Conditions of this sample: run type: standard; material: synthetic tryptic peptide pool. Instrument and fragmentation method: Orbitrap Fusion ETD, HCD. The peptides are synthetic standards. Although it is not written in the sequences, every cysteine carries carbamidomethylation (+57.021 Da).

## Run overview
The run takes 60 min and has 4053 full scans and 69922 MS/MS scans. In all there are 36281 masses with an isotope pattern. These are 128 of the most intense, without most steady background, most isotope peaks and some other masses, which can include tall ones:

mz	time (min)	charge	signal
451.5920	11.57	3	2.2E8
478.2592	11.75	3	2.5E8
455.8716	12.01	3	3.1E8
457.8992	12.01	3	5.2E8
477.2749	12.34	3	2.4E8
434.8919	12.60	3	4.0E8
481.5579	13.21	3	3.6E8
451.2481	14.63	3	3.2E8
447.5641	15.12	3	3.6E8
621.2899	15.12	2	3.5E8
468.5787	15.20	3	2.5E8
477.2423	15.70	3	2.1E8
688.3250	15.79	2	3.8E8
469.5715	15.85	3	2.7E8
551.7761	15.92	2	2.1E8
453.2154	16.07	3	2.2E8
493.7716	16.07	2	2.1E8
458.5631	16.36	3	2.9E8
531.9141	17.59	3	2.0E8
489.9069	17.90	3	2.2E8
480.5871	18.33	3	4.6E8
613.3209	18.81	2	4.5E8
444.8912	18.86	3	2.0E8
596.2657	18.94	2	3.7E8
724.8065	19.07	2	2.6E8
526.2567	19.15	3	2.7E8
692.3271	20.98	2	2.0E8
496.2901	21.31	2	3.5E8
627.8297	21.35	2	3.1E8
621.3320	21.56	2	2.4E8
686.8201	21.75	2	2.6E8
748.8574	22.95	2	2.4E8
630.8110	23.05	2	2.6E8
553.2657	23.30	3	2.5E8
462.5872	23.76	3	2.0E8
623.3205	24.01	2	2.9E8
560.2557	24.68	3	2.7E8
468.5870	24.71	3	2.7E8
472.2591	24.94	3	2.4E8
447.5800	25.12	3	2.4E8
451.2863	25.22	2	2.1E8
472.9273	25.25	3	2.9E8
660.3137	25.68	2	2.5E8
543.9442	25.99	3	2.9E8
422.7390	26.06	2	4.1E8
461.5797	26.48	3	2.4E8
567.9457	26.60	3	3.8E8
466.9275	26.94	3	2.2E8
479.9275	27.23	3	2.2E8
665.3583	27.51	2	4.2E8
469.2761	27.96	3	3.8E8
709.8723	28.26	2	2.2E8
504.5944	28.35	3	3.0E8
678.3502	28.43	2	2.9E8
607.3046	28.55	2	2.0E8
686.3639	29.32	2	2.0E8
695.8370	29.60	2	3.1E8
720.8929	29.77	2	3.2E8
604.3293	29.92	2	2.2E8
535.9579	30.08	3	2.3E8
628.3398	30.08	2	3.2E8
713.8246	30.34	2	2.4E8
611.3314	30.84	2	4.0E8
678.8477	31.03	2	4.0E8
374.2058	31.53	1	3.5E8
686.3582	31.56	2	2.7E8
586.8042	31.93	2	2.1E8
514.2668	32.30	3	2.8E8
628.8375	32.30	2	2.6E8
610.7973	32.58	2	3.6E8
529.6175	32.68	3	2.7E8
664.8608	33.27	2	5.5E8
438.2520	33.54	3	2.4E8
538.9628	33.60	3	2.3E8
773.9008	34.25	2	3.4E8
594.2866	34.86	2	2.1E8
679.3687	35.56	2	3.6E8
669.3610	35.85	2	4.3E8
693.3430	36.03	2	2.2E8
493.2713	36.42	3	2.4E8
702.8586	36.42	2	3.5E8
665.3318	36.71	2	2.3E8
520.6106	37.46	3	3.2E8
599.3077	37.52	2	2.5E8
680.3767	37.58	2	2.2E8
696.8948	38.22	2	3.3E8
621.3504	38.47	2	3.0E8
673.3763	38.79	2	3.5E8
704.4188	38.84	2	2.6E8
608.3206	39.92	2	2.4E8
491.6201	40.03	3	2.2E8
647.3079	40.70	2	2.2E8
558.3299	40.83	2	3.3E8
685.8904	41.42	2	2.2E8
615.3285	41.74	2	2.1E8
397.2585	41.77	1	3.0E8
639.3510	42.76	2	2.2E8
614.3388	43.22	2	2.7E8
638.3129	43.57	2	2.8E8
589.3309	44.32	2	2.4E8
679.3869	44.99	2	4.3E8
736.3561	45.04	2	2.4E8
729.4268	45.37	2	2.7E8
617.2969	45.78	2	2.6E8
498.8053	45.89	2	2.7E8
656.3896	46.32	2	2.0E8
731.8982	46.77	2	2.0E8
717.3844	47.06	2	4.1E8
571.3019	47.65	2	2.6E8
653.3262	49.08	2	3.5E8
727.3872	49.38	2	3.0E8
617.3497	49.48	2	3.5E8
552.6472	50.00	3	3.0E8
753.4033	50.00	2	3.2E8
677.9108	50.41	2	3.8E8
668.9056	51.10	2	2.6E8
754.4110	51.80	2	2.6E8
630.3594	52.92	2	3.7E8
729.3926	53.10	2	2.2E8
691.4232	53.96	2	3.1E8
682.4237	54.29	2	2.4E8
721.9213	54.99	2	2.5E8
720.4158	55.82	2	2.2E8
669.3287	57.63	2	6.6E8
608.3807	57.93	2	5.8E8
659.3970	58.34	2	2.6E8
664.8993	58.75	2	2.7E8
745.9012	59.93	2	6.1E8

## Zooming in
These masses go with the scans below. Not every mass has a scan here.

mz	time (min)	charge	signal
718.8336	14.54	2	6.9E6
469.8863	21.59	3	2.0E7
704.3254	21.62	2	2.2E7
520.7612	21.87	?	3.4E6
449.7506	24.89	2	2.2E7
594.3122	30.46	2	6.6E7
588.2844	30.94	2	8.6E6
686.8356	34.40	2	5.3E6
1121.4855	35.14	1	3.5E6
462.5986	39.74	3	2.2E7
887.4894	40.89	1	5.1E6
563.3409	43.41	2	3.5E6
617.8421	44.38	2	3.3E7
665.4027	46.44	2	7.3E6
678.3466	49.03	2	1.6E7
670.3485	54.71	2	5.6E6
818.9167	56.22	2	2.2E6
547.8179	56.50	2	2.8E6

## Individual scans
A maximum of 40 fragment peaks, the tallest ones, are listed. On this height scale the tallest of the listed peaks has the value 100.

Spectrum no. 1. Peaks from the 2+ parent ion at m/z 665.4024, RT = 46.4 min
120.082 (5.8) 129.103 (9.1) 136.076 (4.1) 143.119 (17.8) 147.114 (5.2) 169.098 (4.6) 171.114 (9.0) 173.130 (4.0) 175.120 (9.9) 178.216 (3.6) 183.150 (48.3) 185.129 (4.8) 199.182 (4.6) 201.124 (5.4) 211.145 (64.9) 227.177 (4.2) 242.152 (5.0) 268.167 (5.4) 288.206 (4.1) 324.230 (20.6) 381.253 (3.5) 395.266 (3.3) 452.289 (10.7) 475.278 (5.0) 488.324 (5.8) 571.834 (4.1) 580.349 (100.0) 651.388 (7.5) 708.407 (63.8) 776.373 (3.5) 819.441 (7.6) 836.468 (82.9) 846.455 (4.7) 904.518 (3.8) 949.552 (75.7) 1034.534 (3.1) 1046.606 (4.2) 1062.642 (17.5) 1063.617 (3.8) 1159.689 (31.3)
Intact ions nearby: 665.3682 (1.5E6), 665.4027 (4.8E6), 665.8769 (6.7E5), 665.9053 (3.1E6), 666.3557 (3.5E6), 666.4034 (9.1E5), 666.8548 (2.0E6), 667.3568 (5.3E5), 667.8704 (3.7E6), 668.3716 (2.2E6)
Ion assignments:
175.120: y1
288.206: y2
488.324: y4
651.388: y5
708.407: y6
836.468: y7
949.552: y8
475.278: y8(2+)
1062.642: y9
1159.689: y10
580.349: y10(2+)
171.114: b2
268.167: b3
381.253: b4
819.441: y7-NH3
571.834: y10-NH3(2+)
143.119: a2
173.130: int(TV-CO)
183.150: int(PL-CO)
199.182: int(LI-CO)
201.124: int(TV)
211.145: int(PL)
227.177: int(LI)
242.152: int(IQ)
324.230: int(PLI)
452.289: int(PLIQ)
136.076: Imm-Y
Interpretation: AVPLIQGYTVLR
Probability correct: 99%
Competing matches: none

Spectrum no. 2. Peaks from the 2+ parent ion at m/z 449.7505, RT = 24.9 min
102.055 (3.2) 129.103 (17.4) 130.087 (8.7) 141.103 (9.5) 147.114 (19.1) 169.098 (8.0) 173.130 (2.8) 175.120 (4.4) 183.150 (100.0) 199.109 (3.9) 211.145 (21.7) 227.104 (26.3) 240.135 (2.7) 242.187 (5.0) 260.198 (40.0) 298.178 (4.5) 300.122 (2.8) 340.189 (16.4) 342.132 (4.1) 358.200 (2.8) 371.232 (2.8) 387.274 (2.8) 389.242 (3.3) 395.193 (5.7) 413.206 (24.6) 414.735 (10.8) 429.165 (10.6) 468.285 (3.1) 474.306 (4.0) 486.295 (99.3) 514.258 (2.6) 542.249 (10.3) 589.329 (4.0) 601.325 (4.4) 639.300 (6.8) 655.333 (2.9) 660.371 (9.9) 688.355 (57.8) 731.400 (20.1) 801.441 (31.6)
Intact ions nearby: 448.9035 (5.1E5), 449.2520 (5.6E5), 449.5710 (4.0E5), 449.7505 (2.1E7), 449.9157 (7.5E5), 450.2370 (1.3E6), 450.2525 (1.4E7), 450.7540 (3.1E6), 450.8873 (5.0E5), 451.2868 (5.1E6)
Ion assignments:
147.114: y1
260.198: y2
389.242: y3
486.295: y4
601.325: y5
688.355: y6
801.441: y7
211.145: b2
298.178: b3
413.206: b4
639.300: b6
129.103: y1-H2O
130.087: y1-NH3
242.187: y2-H2O
371.232: y3-H2O
468.285: y4-H2O
395.193: b4-H2O
183.150: a2
199.109: int(PE-CO)
227.104: int(PE)
300.122: int(SDP)
340.189: int(PEL)
342.132: int(DPE)
429.165: int(SDPE)
102.055: Imm-E
Interpretation: PISDPELK
Probability correct: 99%
Competing matches: none

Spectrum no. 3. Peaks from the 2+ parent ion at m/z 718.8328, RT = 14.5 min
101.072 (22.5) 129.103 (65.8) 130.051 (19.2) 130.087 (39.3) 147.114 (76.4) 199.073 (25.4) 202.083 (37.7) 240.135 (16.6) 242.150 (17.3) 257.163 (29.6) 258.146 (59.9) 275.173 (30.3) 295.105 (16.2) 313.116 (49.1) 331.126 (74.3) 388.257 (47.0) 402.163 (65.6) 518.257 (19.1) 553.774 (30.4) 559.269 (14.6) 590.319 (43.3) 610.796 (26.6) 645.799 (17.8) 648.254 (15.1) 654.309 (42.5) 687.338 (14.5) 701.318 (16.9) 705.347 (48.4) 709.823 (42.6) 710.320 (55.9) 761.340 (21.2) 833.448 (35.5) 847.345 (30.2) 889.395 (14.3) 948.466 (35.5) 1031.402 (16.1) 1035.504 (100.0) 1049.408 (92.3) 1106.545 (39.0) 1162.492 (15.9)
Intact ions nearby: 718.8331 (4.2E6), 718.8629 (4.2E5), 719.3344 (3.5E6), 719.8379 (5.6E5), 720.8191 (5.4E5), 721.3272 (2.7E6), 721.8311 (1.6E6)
Ion assignments:
147.114: y1
275.173: y2
388.257: y3
590.319: y5
705.347: y6
833.448: y7
948.466: y8
1035.504: y9
518.257: y9(2+)
1106.545: y10
553.774: y10(2+)
610.796: y11(2+)
654.309: y12(2+)
130.051: b1
331.126: b3
402.163: b4
847.345: b8
1049.408: b10
1162.492: b11
129.103: y1-H2O
130.087: y1-NH3
257.163: y2-H2O
258.146: y2-NH3
687.338: y6-H2O
199.073: b2-H2O
313.116: b3-H2O
1031.402: b10-H2O
709.823: p-H2O(2+)
710.320: p-NH3(2+)
202.083: int(SN)
242.150: int(LQ)
101.072: Imm-Q
Interpretation: (ac)-SSNASDKDSDLQK
Probability correct: 90%
Competing matches: none

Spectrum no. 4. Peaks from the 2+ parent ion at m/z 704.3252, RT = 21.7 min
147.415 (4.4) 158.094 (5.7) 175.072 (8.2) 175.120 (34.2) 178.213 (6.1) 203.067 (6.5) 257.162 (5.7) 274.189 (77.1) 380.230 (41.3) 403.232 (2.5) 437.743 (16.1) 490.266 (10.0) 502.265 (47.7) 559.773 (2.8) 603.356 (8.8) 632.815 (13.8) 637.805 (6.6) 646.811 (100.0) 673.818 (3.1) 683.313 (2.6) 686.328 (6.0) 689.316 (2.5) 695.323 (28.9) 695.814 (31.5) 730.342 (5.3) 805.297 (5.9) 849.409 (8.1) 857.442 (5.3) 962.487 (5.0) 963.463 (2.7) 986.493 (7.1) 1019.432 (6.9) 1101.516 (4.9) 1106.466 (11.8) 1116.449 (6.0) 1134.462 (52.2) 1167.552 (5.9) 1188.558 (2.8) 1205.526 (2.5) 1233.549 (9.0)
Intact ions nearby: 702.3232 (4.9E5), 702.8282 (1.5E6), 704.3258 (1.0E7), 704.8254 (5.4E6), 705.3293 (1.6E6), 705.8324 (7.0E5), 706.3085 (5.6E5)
Ion assignments:
175.120: y1
274.189: y2
403.232: y3
490.266: y4
603.356: y5
380.230: y6(2+)
437.743: y7(2+)
502.265: y8(2+)
559.773: y9(2+)
646.811: y11(2+)
203.067: b2
805.297: b7
1134.462: b10
158.094: y1-NH3
257.162: y2-NH3
986.493: y8-NH3
1101.516: y9-NH3
1188.558: y10-NH3
637.805: y11-H2O(2+)
1116.449: b10-H2O
175.072: a2
1106.466: a10
695.323: p-H2O(2+)
695.814: p-NH3(2+)
Interpretation: DSSDEDRISEVR
Probability correct: 99%
Competing matches: none

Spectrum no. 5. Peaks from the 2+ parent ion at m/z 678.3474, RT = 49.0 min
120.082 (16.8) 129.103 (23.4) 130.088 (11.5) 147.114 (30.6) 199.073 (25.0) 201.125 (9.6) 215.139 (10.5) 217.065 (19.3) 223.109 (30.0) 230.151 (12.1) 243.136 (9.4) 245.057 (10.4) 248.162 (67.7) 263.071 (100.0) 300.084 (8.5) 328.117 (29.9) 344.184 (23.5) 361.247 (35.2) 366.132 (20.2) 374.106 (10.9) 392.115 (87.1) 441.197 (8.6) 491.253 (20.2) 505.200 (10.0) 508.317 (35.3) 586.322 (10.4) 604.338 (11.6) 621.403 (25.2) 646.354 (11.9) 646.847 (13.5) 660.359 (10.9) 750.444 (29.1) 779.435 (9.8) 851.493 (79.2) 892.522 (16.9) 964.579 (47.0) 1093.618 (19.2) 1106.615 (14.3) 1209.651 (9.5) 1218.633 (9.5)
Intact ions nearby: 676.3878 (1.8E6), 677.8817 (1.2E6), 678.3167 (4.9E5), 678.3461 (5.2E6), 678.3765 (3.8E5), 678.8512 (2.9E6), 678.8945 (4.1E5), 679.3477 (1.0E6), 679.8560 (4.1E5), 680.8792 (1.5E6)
Ion assignments:
147.114: y1
248.162: y2
361.247: y3
508.317: y4
621.403: y5
750.444: y6
851.493: y7
964.579: y8
1093.618: y9
263.071: b2
392.115: b3
505.200: b4
129.103: y1-H2O
130.088: y1-NH3
230.151: y2-H2O
199.073: b2-CH4SO
245.057: b2-H2O
328.117: b3-CH4SO
374.106: b3-H2O
441.197: b4-CH4SO
646.354: p-CH4SO(2+)
215.139: int(LT)
243.136: int(EL)
344.184: int(ELT)
491.253: int(TELF)
120.082: Imm-F
646.847: p-CH4SO(2+)+i
Interpretation: M(ox)DELTELFITK
Probability correct: 99%
Competing matches: none

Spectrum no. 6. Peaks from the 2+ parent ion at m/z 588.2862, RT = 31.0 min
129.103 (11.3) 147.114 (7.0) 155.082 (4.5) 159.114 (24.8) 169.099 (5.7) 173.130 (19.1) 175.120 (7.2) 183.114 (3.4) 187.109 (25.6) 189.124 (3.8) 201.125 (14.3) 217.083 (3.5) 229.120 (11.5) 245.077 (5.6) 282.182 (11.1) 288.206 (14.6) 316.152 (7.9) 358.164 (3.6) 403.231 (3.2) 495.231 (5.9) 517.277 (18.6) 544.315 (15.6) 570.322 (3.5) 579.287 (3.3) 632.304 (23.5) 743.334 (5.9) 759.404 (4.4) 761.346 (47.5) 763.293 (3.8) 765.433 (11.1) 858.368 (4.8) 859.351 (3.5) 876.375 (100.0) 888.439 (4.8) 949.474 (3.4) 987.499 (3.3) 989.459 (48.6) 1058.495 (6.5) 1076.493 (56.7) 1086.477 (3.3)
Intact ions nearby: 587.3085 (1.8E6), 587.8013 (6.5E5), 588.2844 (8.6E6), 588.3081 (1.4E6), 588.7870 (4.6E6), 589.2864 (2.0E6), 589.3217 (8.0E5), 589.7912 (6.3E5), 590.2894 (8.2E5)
Ion assignments:
288.206: y2
403.231: y3
517.277: y4
632.304: y5
761.346: y6
876.375: y7
989.459: y8
495.231: y8(2+)
1076.493: y9
187.109: b2
743.334: y6-H2O
858.368: y7-H2O
859.351: y7-NH3
169.099: b2-H2O
282.182: b3-H2O
159.114: a2
173.130: int(SL-CO)
183.114: int(SL-H2O)
201.125: int(SL)
217.083: int(DE-CO)
229.120: int(LD)
245.077: int(DE)
316.152: int(SLD)
358.164: int(LDE)
Interpretation: VSLDEDNDRL
Probability correct: 99%
Competing matches: none

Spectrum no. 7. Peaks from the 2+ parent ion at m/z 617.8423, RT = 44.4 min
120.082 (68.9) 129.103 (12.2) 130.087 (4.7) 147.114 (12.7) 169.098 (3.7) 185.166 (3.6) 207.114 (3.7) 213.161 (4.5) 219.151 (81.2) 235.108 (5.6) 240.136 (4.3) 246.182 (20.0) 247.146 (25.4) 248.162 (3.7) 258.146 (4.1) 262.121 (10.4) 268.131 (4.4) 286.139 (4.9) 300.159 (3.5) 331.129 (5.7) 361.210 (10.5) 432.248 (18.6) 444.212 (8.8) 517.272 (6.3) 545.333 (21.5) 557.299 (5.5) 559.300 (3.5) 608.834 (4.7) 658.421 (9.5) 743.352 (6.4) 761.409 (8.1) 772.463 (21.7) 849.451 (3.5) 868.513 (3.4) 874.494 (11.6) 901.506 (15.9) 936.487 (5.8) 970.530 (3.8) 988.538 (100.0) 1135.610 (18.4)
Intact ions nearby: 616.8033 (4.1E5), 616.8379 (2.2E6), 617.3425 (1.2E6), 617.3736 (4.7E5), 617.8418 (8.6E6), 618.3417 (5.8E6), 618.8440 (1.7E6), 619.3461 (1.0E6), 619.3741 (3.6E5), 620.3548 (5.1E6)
Ion assignments:
147.114: y1
246.182: y2
361.210: y3
432.248: y4
545.333: y5
658.421: y6
772.463: y7
901.506: y8
988.538: y9
1135.610: y10
247.146: b2
129.103: y1-H2O
130.087: y1-NH3
970.530: y9-H2O
559.300: y10-H2O(2+)
219.151: a2
608.834: p-H2O(2+)
207.114: int(FS-CO)
235.108: int(FS)
286.139: int(ADV)
300.159: int(LAD)
331.129: int(SEN)
444.212: int(SENL)
120.082: Imm-F
Interpretation: VFSENLLADVK
Probability correct: 99%
Competing matches: none

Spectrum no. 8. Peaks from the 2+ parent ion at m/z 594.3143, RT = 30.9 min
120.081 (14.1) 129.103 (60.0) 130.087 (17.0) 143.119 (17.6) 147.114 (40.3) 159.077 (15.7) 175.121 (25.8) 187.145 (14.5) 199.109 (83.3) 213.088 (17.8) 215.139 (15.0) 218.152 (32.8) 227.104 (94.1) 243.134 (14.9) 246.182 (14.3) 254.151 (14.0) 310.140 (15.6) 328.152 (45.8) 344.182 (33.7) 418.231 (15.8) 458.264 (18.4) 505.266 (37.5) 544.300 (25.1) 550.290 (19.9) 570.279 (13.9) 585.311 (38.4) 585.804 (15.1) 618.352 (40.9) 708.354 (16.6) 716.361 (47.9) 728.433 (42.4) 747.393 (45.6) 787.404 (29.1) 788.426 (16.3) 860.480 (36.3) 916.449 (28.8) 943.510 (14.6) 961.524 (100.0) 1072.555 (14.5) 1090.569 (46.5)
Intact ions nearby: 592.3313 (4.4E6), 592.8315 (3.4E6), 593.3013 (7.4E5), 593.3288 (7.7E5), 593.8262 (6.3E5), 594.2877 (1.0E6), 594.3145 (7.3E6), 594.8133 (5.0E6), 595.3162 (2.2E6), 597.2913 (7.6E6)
Ion assignments:
147.114: y1
218.152: y2
418.231: y4
505.266: y5
618.352: y6
747.393: y7
860.480: y8
961.524: y9
1090.569: y10
227.104: b2
328.152: b3
570.279: b5
129.103: y1-H2O
130.087: y1-NH3
943.510: y9-H2O
1072.555: y10-H2O
310.140: b3-H2O
199.109: a2
585.311: p-H2O(2+)
585.804: p-NH3(2+)
159.077: int(SA)
187.145: int(TL-CO)
215.139: int(TL)
243.134: int(LE)
344.182: int(ETL)
Interpretation: PETLELSAEAK
Probability correct: 99%
Competing matches: none

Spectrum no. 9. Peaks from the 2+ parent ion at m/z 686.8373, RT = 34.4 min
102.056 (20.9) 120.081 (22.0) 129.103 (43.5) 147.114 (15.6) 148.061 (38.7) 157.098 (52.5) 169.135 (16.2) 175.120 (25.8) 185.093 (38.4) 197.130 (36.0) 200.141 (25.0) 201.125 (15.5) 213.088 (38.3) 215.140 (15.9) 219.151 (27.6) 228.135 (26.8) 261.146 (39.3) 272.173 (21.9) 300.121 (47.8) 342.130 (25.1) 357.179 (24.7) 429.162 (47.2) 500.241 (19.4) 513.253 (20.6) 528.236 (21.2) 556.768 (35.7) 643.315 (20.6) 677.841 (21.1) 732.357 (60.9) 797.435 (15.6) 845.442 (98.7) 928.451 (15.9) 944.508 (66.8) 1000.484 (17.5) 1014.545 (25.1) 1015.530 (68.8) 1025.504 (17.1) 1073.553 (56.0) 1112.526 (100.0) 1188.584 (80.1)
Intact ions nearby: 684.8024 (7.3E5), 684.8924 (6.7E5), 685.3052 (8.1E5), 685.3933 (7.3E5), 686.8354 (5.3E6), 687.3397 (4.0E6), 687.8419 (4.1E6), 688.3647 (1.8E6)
Ion assignments:
148.061: y1
261.146: y2
732.357: y6
845.442: y7
944.508: y8
1073.553: y9
1188.584: y10
643.315: y11(2+)
185.093: b2
300.121: b3
429.162: b4
528.236: b5
1112.526: b10
556.768: b10(2+)
157.098: a2
500.241: a5
213.088: int(PD)
342.130: int(PDE)
102.056: Imm-E
Interpretation: SPDEVLREGELE
Probability correct: 99%
Competing matches: none

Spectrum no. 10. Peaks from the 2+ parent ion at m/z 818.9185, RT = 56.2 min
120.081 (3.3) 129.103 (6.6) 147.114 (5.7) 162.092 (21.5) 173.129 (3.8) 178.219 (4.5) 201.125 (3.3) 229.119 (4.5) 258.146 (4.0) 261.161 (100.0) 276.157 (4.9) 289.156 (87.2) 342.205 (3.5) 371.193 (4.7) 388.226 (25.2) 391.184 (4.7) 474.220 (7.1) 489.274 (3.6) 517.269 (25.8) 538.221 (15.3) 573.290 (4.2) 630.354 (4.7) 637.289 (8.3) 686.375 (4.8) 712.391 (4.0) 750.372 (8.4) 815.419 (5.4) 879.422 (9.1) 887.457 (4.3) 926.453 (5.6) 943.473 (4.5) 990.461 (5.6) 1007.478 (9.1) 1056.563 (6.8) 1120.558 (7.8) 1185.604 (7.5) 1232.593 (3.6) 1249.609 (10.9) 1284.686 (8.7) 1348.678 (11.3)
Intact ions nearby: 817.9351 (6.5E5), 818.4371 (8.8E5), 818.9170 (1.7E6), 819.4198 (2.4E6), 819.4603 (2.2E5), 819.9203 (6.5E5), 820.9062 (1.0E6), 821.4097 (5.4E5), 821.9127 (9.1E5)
Ion assignments:
147.114: y1
276.157: y2
391.184: y3
538.221: y4
637.289: y5
750.372: y6
879.422: y7
1007.478: y8
1120.558: y9
1249.609: y10
1348.678: y11
289.156: b2
388.226: b3
517.269: b4
630.354: b5
887.457: b7
129.103: y1-H2O
258.146: y2-H2O
474.220: y4-CH4SO
573.290: y5-CH4SO
686.375: y6-CH4SO
815.419: y7-CH4SO
943.473: y8-CH4SO
1056.563: y9-CH4SO
1185.604: y10-CH4SO
1284.686: y11-CH4SO
261.161: a2
489.274: a4
201.125: int(VE-CO)
229.119: int(VE)
342.205: int(VEL)
371.193: int(ELQ)
Interpretation: (+26)-VYVELQELVM(ox)DEK
Probability correct: 85%
Competing matches: none

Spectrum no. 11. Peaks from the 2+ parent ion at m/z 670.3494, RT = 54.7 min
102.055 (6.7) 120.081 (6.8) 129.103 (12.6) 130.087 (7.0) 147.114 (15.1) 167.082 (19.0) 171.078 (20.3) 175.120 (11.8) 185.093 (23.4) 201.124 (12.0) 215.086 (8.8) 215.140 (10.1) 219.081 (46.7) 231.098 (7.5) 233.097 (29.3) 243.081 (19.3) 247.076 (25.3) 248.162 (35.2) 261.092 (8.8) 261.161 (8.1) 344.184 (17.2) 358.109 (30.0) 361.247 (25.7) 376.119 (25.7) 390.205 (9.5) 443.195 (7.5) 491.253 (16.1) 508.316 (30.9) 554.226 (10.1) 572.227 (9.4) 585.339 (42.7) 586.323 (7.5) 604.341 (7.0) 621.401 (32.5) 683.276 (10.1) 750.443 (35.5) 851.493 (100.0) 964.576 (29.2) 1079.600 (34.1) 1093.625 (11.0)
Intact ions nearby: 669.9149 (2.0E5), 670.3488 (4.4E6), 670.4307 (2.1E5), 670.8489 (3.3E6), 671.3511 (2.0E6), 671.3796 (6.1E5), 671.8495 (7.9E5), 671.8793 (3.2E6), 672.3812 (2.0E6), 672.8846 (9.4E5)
Against scan 5, this peptide measures about 16.00 Da lighter. Recurring here: that scan's y2, y3, y4, y5, y6, y7, y8 and y9. Shifted by that mass: that scan's b2 to 247.076, b3 to 376.119.
Ion assignments:
147.114: y1
248.162: y2
361.247: y3
508.316: y4
621.401: y5
750.443: y6
851.493: y7
964.576: y8
1093.625: y9
247.076: b2
376.119: b3
129.103: y1-H2O
130.087: y1-NH3
358.109: b3-H2O
219.081: a2
215.140: int(LT)
231.098: int(TE)
261.161: int(LF)
344.184: int(ELT)
390.205: int(ELF)
491.253: int(TELF)
102.055: Imm-E
120.081: Imm-F
Interpretation: MDELTELFITK
Probability correct: 99%
Competing matches: none

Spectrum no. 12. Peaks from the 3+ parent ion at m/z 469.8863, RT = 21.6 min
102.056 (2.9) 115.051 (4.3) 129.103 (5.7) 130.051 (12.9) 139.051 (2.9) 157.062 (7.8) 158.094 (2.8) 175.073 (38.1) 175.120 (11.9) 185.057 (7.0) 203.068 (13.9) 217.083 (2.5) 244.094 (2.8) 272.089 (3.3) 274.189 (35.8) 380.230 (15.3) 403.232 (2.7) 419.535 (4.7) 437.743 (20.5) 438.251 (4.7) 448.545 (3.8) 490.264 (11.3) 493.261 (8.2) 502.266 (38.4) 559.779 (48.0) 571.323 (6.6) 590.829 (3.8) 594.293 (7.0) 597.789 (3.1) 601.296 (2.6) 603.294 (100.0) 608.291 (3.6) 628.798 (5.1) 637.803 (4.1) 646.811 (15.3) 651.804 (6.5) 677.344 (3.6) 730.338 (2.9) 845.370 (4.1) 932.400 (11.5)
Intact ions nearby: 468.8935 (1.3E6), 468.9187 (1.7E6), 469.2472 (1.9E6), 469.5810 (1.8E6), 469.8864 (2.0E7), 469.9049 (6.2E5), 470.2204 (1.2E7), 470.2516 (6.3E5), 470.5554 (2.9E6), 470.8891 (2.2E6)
Same neutral mass as scan 4, in a different charge state and at about the same time. Shared peaks include scan 4's y2, y3, y4, y6(2+), y7(2+), y8(2+), y9(2+) and y11(2+).
Ion assignments:
175.120: y1
274.189: y2
403.232: y3
490.264: y4
380.230: y6(2+)
437.743: y7(2+)
502.266: y8(2+)
559.779: y9(2+)
603.294: y10(2+)
646.811: y11(2+)
203.068: b2
158.094: y1-NH3
493.261: y8-H2O(2+)
594.293: y10-H2O(2+)
637.803: y11-H2O(2+)
185.057: b2-H2O
272.089: b3-H2O
175.073: a2
217.083: int(SE)
102.056: Imm-E
438.251: y7(2+)+i
Interpretation: DSSDEDRISEVR
Probability correct: 99%
Competing matches: none

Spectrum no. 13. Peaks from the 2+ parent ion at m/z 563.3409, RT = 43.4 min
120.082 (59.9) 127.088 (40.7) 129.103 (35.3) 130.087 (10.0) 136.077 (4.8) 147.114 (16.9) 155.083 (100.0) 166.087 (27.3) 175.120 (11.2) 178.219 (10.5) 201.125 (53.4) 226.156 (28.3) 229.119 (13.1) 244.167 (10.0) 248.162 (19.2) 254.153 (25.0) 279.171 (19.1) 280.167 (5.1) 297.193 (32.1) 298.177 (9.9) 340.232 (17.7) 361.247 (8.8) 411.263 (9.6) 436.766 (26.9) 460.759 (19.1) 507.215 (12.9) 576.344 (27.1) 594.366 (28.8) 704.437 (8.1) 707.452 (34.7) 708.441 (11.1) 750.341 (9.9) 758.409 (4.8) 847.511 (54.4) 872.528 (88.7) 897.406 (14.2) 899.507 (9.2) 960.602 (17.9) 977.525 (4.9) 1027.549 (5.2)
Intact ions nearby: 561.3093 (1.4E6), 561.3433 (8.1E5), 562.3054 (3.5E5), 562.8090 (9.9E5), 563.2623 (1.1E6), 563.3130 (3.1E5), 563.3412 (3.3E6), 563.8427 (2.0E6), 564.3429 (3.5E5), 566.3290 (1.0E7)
Ion assignments:
166.087: y1
279.171: y2
576.344: y5
704.437: y6
872.528: y8
436.766: y8(2+)
155.083: b2
254.153: b3
847.511: b9
960.602: b10
127.088: a2
226.156: a3
201.125: int(TV)
280.167: int(PTV-H2O)
297.193: int(PAK)
298.177: int(PTV)
411.263: int(PTVL)
594.366: int(PAKPTV)
120.082: Imm-F
Interpretation: GPVPAKPTVLF
Probability correct: 99%
Competing matches: none

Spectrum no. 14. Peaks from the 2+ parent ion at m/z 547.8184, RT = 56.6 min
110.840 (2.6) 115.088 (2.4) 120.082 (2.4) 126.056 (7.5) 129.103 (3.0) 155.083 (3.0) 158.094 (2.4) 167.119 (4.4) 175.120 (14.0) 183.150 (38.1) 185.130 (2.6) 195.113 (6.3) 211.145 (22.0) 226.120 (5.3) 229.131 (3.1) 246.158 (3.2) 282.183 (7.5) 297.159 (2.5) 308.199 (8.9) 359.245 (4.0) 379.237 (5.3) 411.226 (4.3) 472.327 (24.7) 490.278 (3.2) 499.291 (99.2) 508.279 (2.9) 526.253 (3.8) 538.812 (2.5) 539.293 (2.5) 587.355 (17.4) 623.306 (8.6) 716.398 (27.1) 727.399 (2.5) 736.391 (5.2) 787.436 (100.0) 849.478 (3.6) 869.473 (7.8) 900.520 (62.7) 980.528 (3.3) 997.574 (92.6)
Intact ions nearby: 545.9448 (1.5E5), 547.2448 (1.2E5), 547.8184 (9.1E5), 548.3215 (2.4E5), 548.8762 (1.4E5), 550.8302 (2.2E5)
Ion assignments:
175.120: y1
246.158: y2
359.245: y3
472.327: y4
587.355: y5
716.398: y6
787.436: y7
900.520: y8
997.574: y9
499.291: y9(2+)
195.113: b2
308.199: b3
379.237: b4
508.279: b5
623.306: b6
736.391: b7
849.478: b8
158.094: y1-NH3
229.131: y2-NH3
167.119: a2
538.812: p-H2O(2+)
183.150: int(PL-CO)
185.130: int(LA)
211.145: int(PL)
282.183: int(PLA)
411.226: int(PLAE)
526.253: int(PLAED)
Interpretation: PPLAEDLLAR
Probability correct: 99%
Competing matches: none

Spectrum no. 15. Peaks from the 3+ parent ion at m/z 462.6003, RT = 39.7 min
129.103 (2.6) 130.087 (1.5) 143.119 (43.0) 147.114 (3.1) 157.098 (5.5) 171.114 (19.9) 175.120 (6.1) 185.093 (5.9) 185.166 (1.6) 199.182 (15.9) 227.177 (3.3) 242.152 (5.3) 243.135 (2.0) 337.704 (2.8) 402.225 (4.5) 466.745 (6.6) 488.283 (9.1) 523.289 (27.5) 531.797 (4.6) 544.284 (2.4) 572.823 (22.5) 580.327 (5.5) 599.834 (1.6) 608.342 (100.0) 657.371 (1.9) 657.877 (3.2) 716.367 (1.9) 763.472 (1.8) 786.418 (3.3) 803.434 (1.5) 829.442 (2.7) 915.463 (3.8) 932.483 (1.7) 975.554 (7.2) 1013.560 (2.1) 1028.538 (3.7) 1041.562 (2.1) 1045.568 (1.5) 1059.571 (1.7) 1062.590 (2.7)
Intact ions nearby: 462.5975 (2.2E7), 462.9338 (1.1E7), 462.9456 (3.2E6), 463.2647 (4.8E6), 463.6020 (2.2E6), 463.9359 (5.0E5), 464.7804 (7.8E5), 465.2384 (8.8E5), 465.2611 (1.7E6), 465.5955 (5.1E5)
Ion assignments:
175.120: y1
337.704: y5(2+)
402.225: y6(2+)
932.483: y7
466.745: y7(2+)
1045.568: y8
523.289: y8(2+)
572.823: y9(2+)
608.342: y10(2+)
657.877: y11(2+)
171.114: b2
242.152: b3
544.284: y4-NH3
657.371: y5-NH3
786.418: y6-NH3
915.463: y7-NH3
1028.538: y8-NH3
599.834: y10-NH3(2+)
143.119: a2
243.135: int(LE)
Interpretation: AVAVLEEITRER
Probability correct: 99%
Competing matches: none

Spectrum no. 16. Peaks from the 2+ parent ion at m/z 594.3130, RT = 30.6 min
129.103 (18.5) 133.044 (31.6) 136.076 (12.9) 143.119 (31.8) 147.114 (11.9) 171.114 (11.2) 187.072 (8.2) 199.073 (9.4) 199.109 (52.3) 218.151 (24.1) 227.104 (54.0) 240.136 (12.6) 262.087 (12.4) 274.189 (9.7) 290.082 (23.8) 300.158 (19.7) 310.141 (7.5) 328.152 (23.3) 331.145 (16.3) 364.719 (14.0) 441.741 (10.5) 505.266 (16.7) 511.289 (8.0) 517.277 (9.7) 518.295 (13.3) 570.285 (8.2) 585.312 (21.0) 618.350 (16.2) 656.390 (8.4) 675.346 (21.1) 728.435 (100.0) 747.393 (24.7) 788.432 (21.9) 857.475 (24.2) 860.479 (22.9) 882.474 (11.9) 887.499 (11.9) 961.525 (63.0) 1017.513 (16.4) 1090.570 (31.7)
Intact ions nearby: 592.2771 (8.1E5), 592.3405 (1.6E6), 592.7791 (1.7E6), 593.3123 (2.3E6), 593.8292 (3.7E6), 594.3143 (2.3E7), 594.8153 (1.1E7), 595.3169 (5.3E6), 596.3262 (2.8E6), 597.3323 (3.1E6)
The same precursor as scan 8 and at about the same time. The peaks in common include that scan's y1, y2, y5, y6, y7, y8, y9 and y10.
Ion assignments:
147.114: y1
218.151: y2
505.266: y5
618.350: y6
747.393: y7
860.479: y8
961.525: y9
1090.570: y10
227.104: b2
328.152: b3
570.285: b5
129.103: y1-H2O
310.141: b3-H2O
199.109: a2
300.158: a3
585.312: p-H2O(2+)
Interpretation: PETLELSAEAK
Probability correct: 99%
Competing matches: none

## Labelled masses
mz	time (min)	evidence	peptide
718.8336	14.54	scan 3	(ac)-SSNASDKDSDLQK
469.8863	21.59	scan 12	DSSDEDRISEVR
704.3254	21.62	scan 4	DSSDEDRISEVR
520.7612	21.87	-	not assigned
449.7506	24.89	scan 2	PISDPELK
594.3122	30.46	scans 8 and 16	PETLELSAEAK
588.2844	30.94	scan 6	VSLDEDNDRL
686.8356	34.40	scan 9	SPDEVLREGELE
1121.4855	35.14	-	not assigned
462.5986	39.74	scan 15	AVAVLEEITRER
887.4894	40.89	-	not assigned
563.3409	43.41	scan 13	GPVPAKPTVLF
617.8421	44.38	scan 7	VFSENLLADVK
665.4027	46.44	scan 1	AVPLIQGYTVLR
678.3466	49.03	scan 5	M(ox)DELTELFITK
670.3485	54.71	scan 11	MDELTELFITK
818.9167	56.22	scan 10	(+26)-VYVELQELVM(ox)DEK
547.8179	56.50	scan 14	PPLAEDLLAR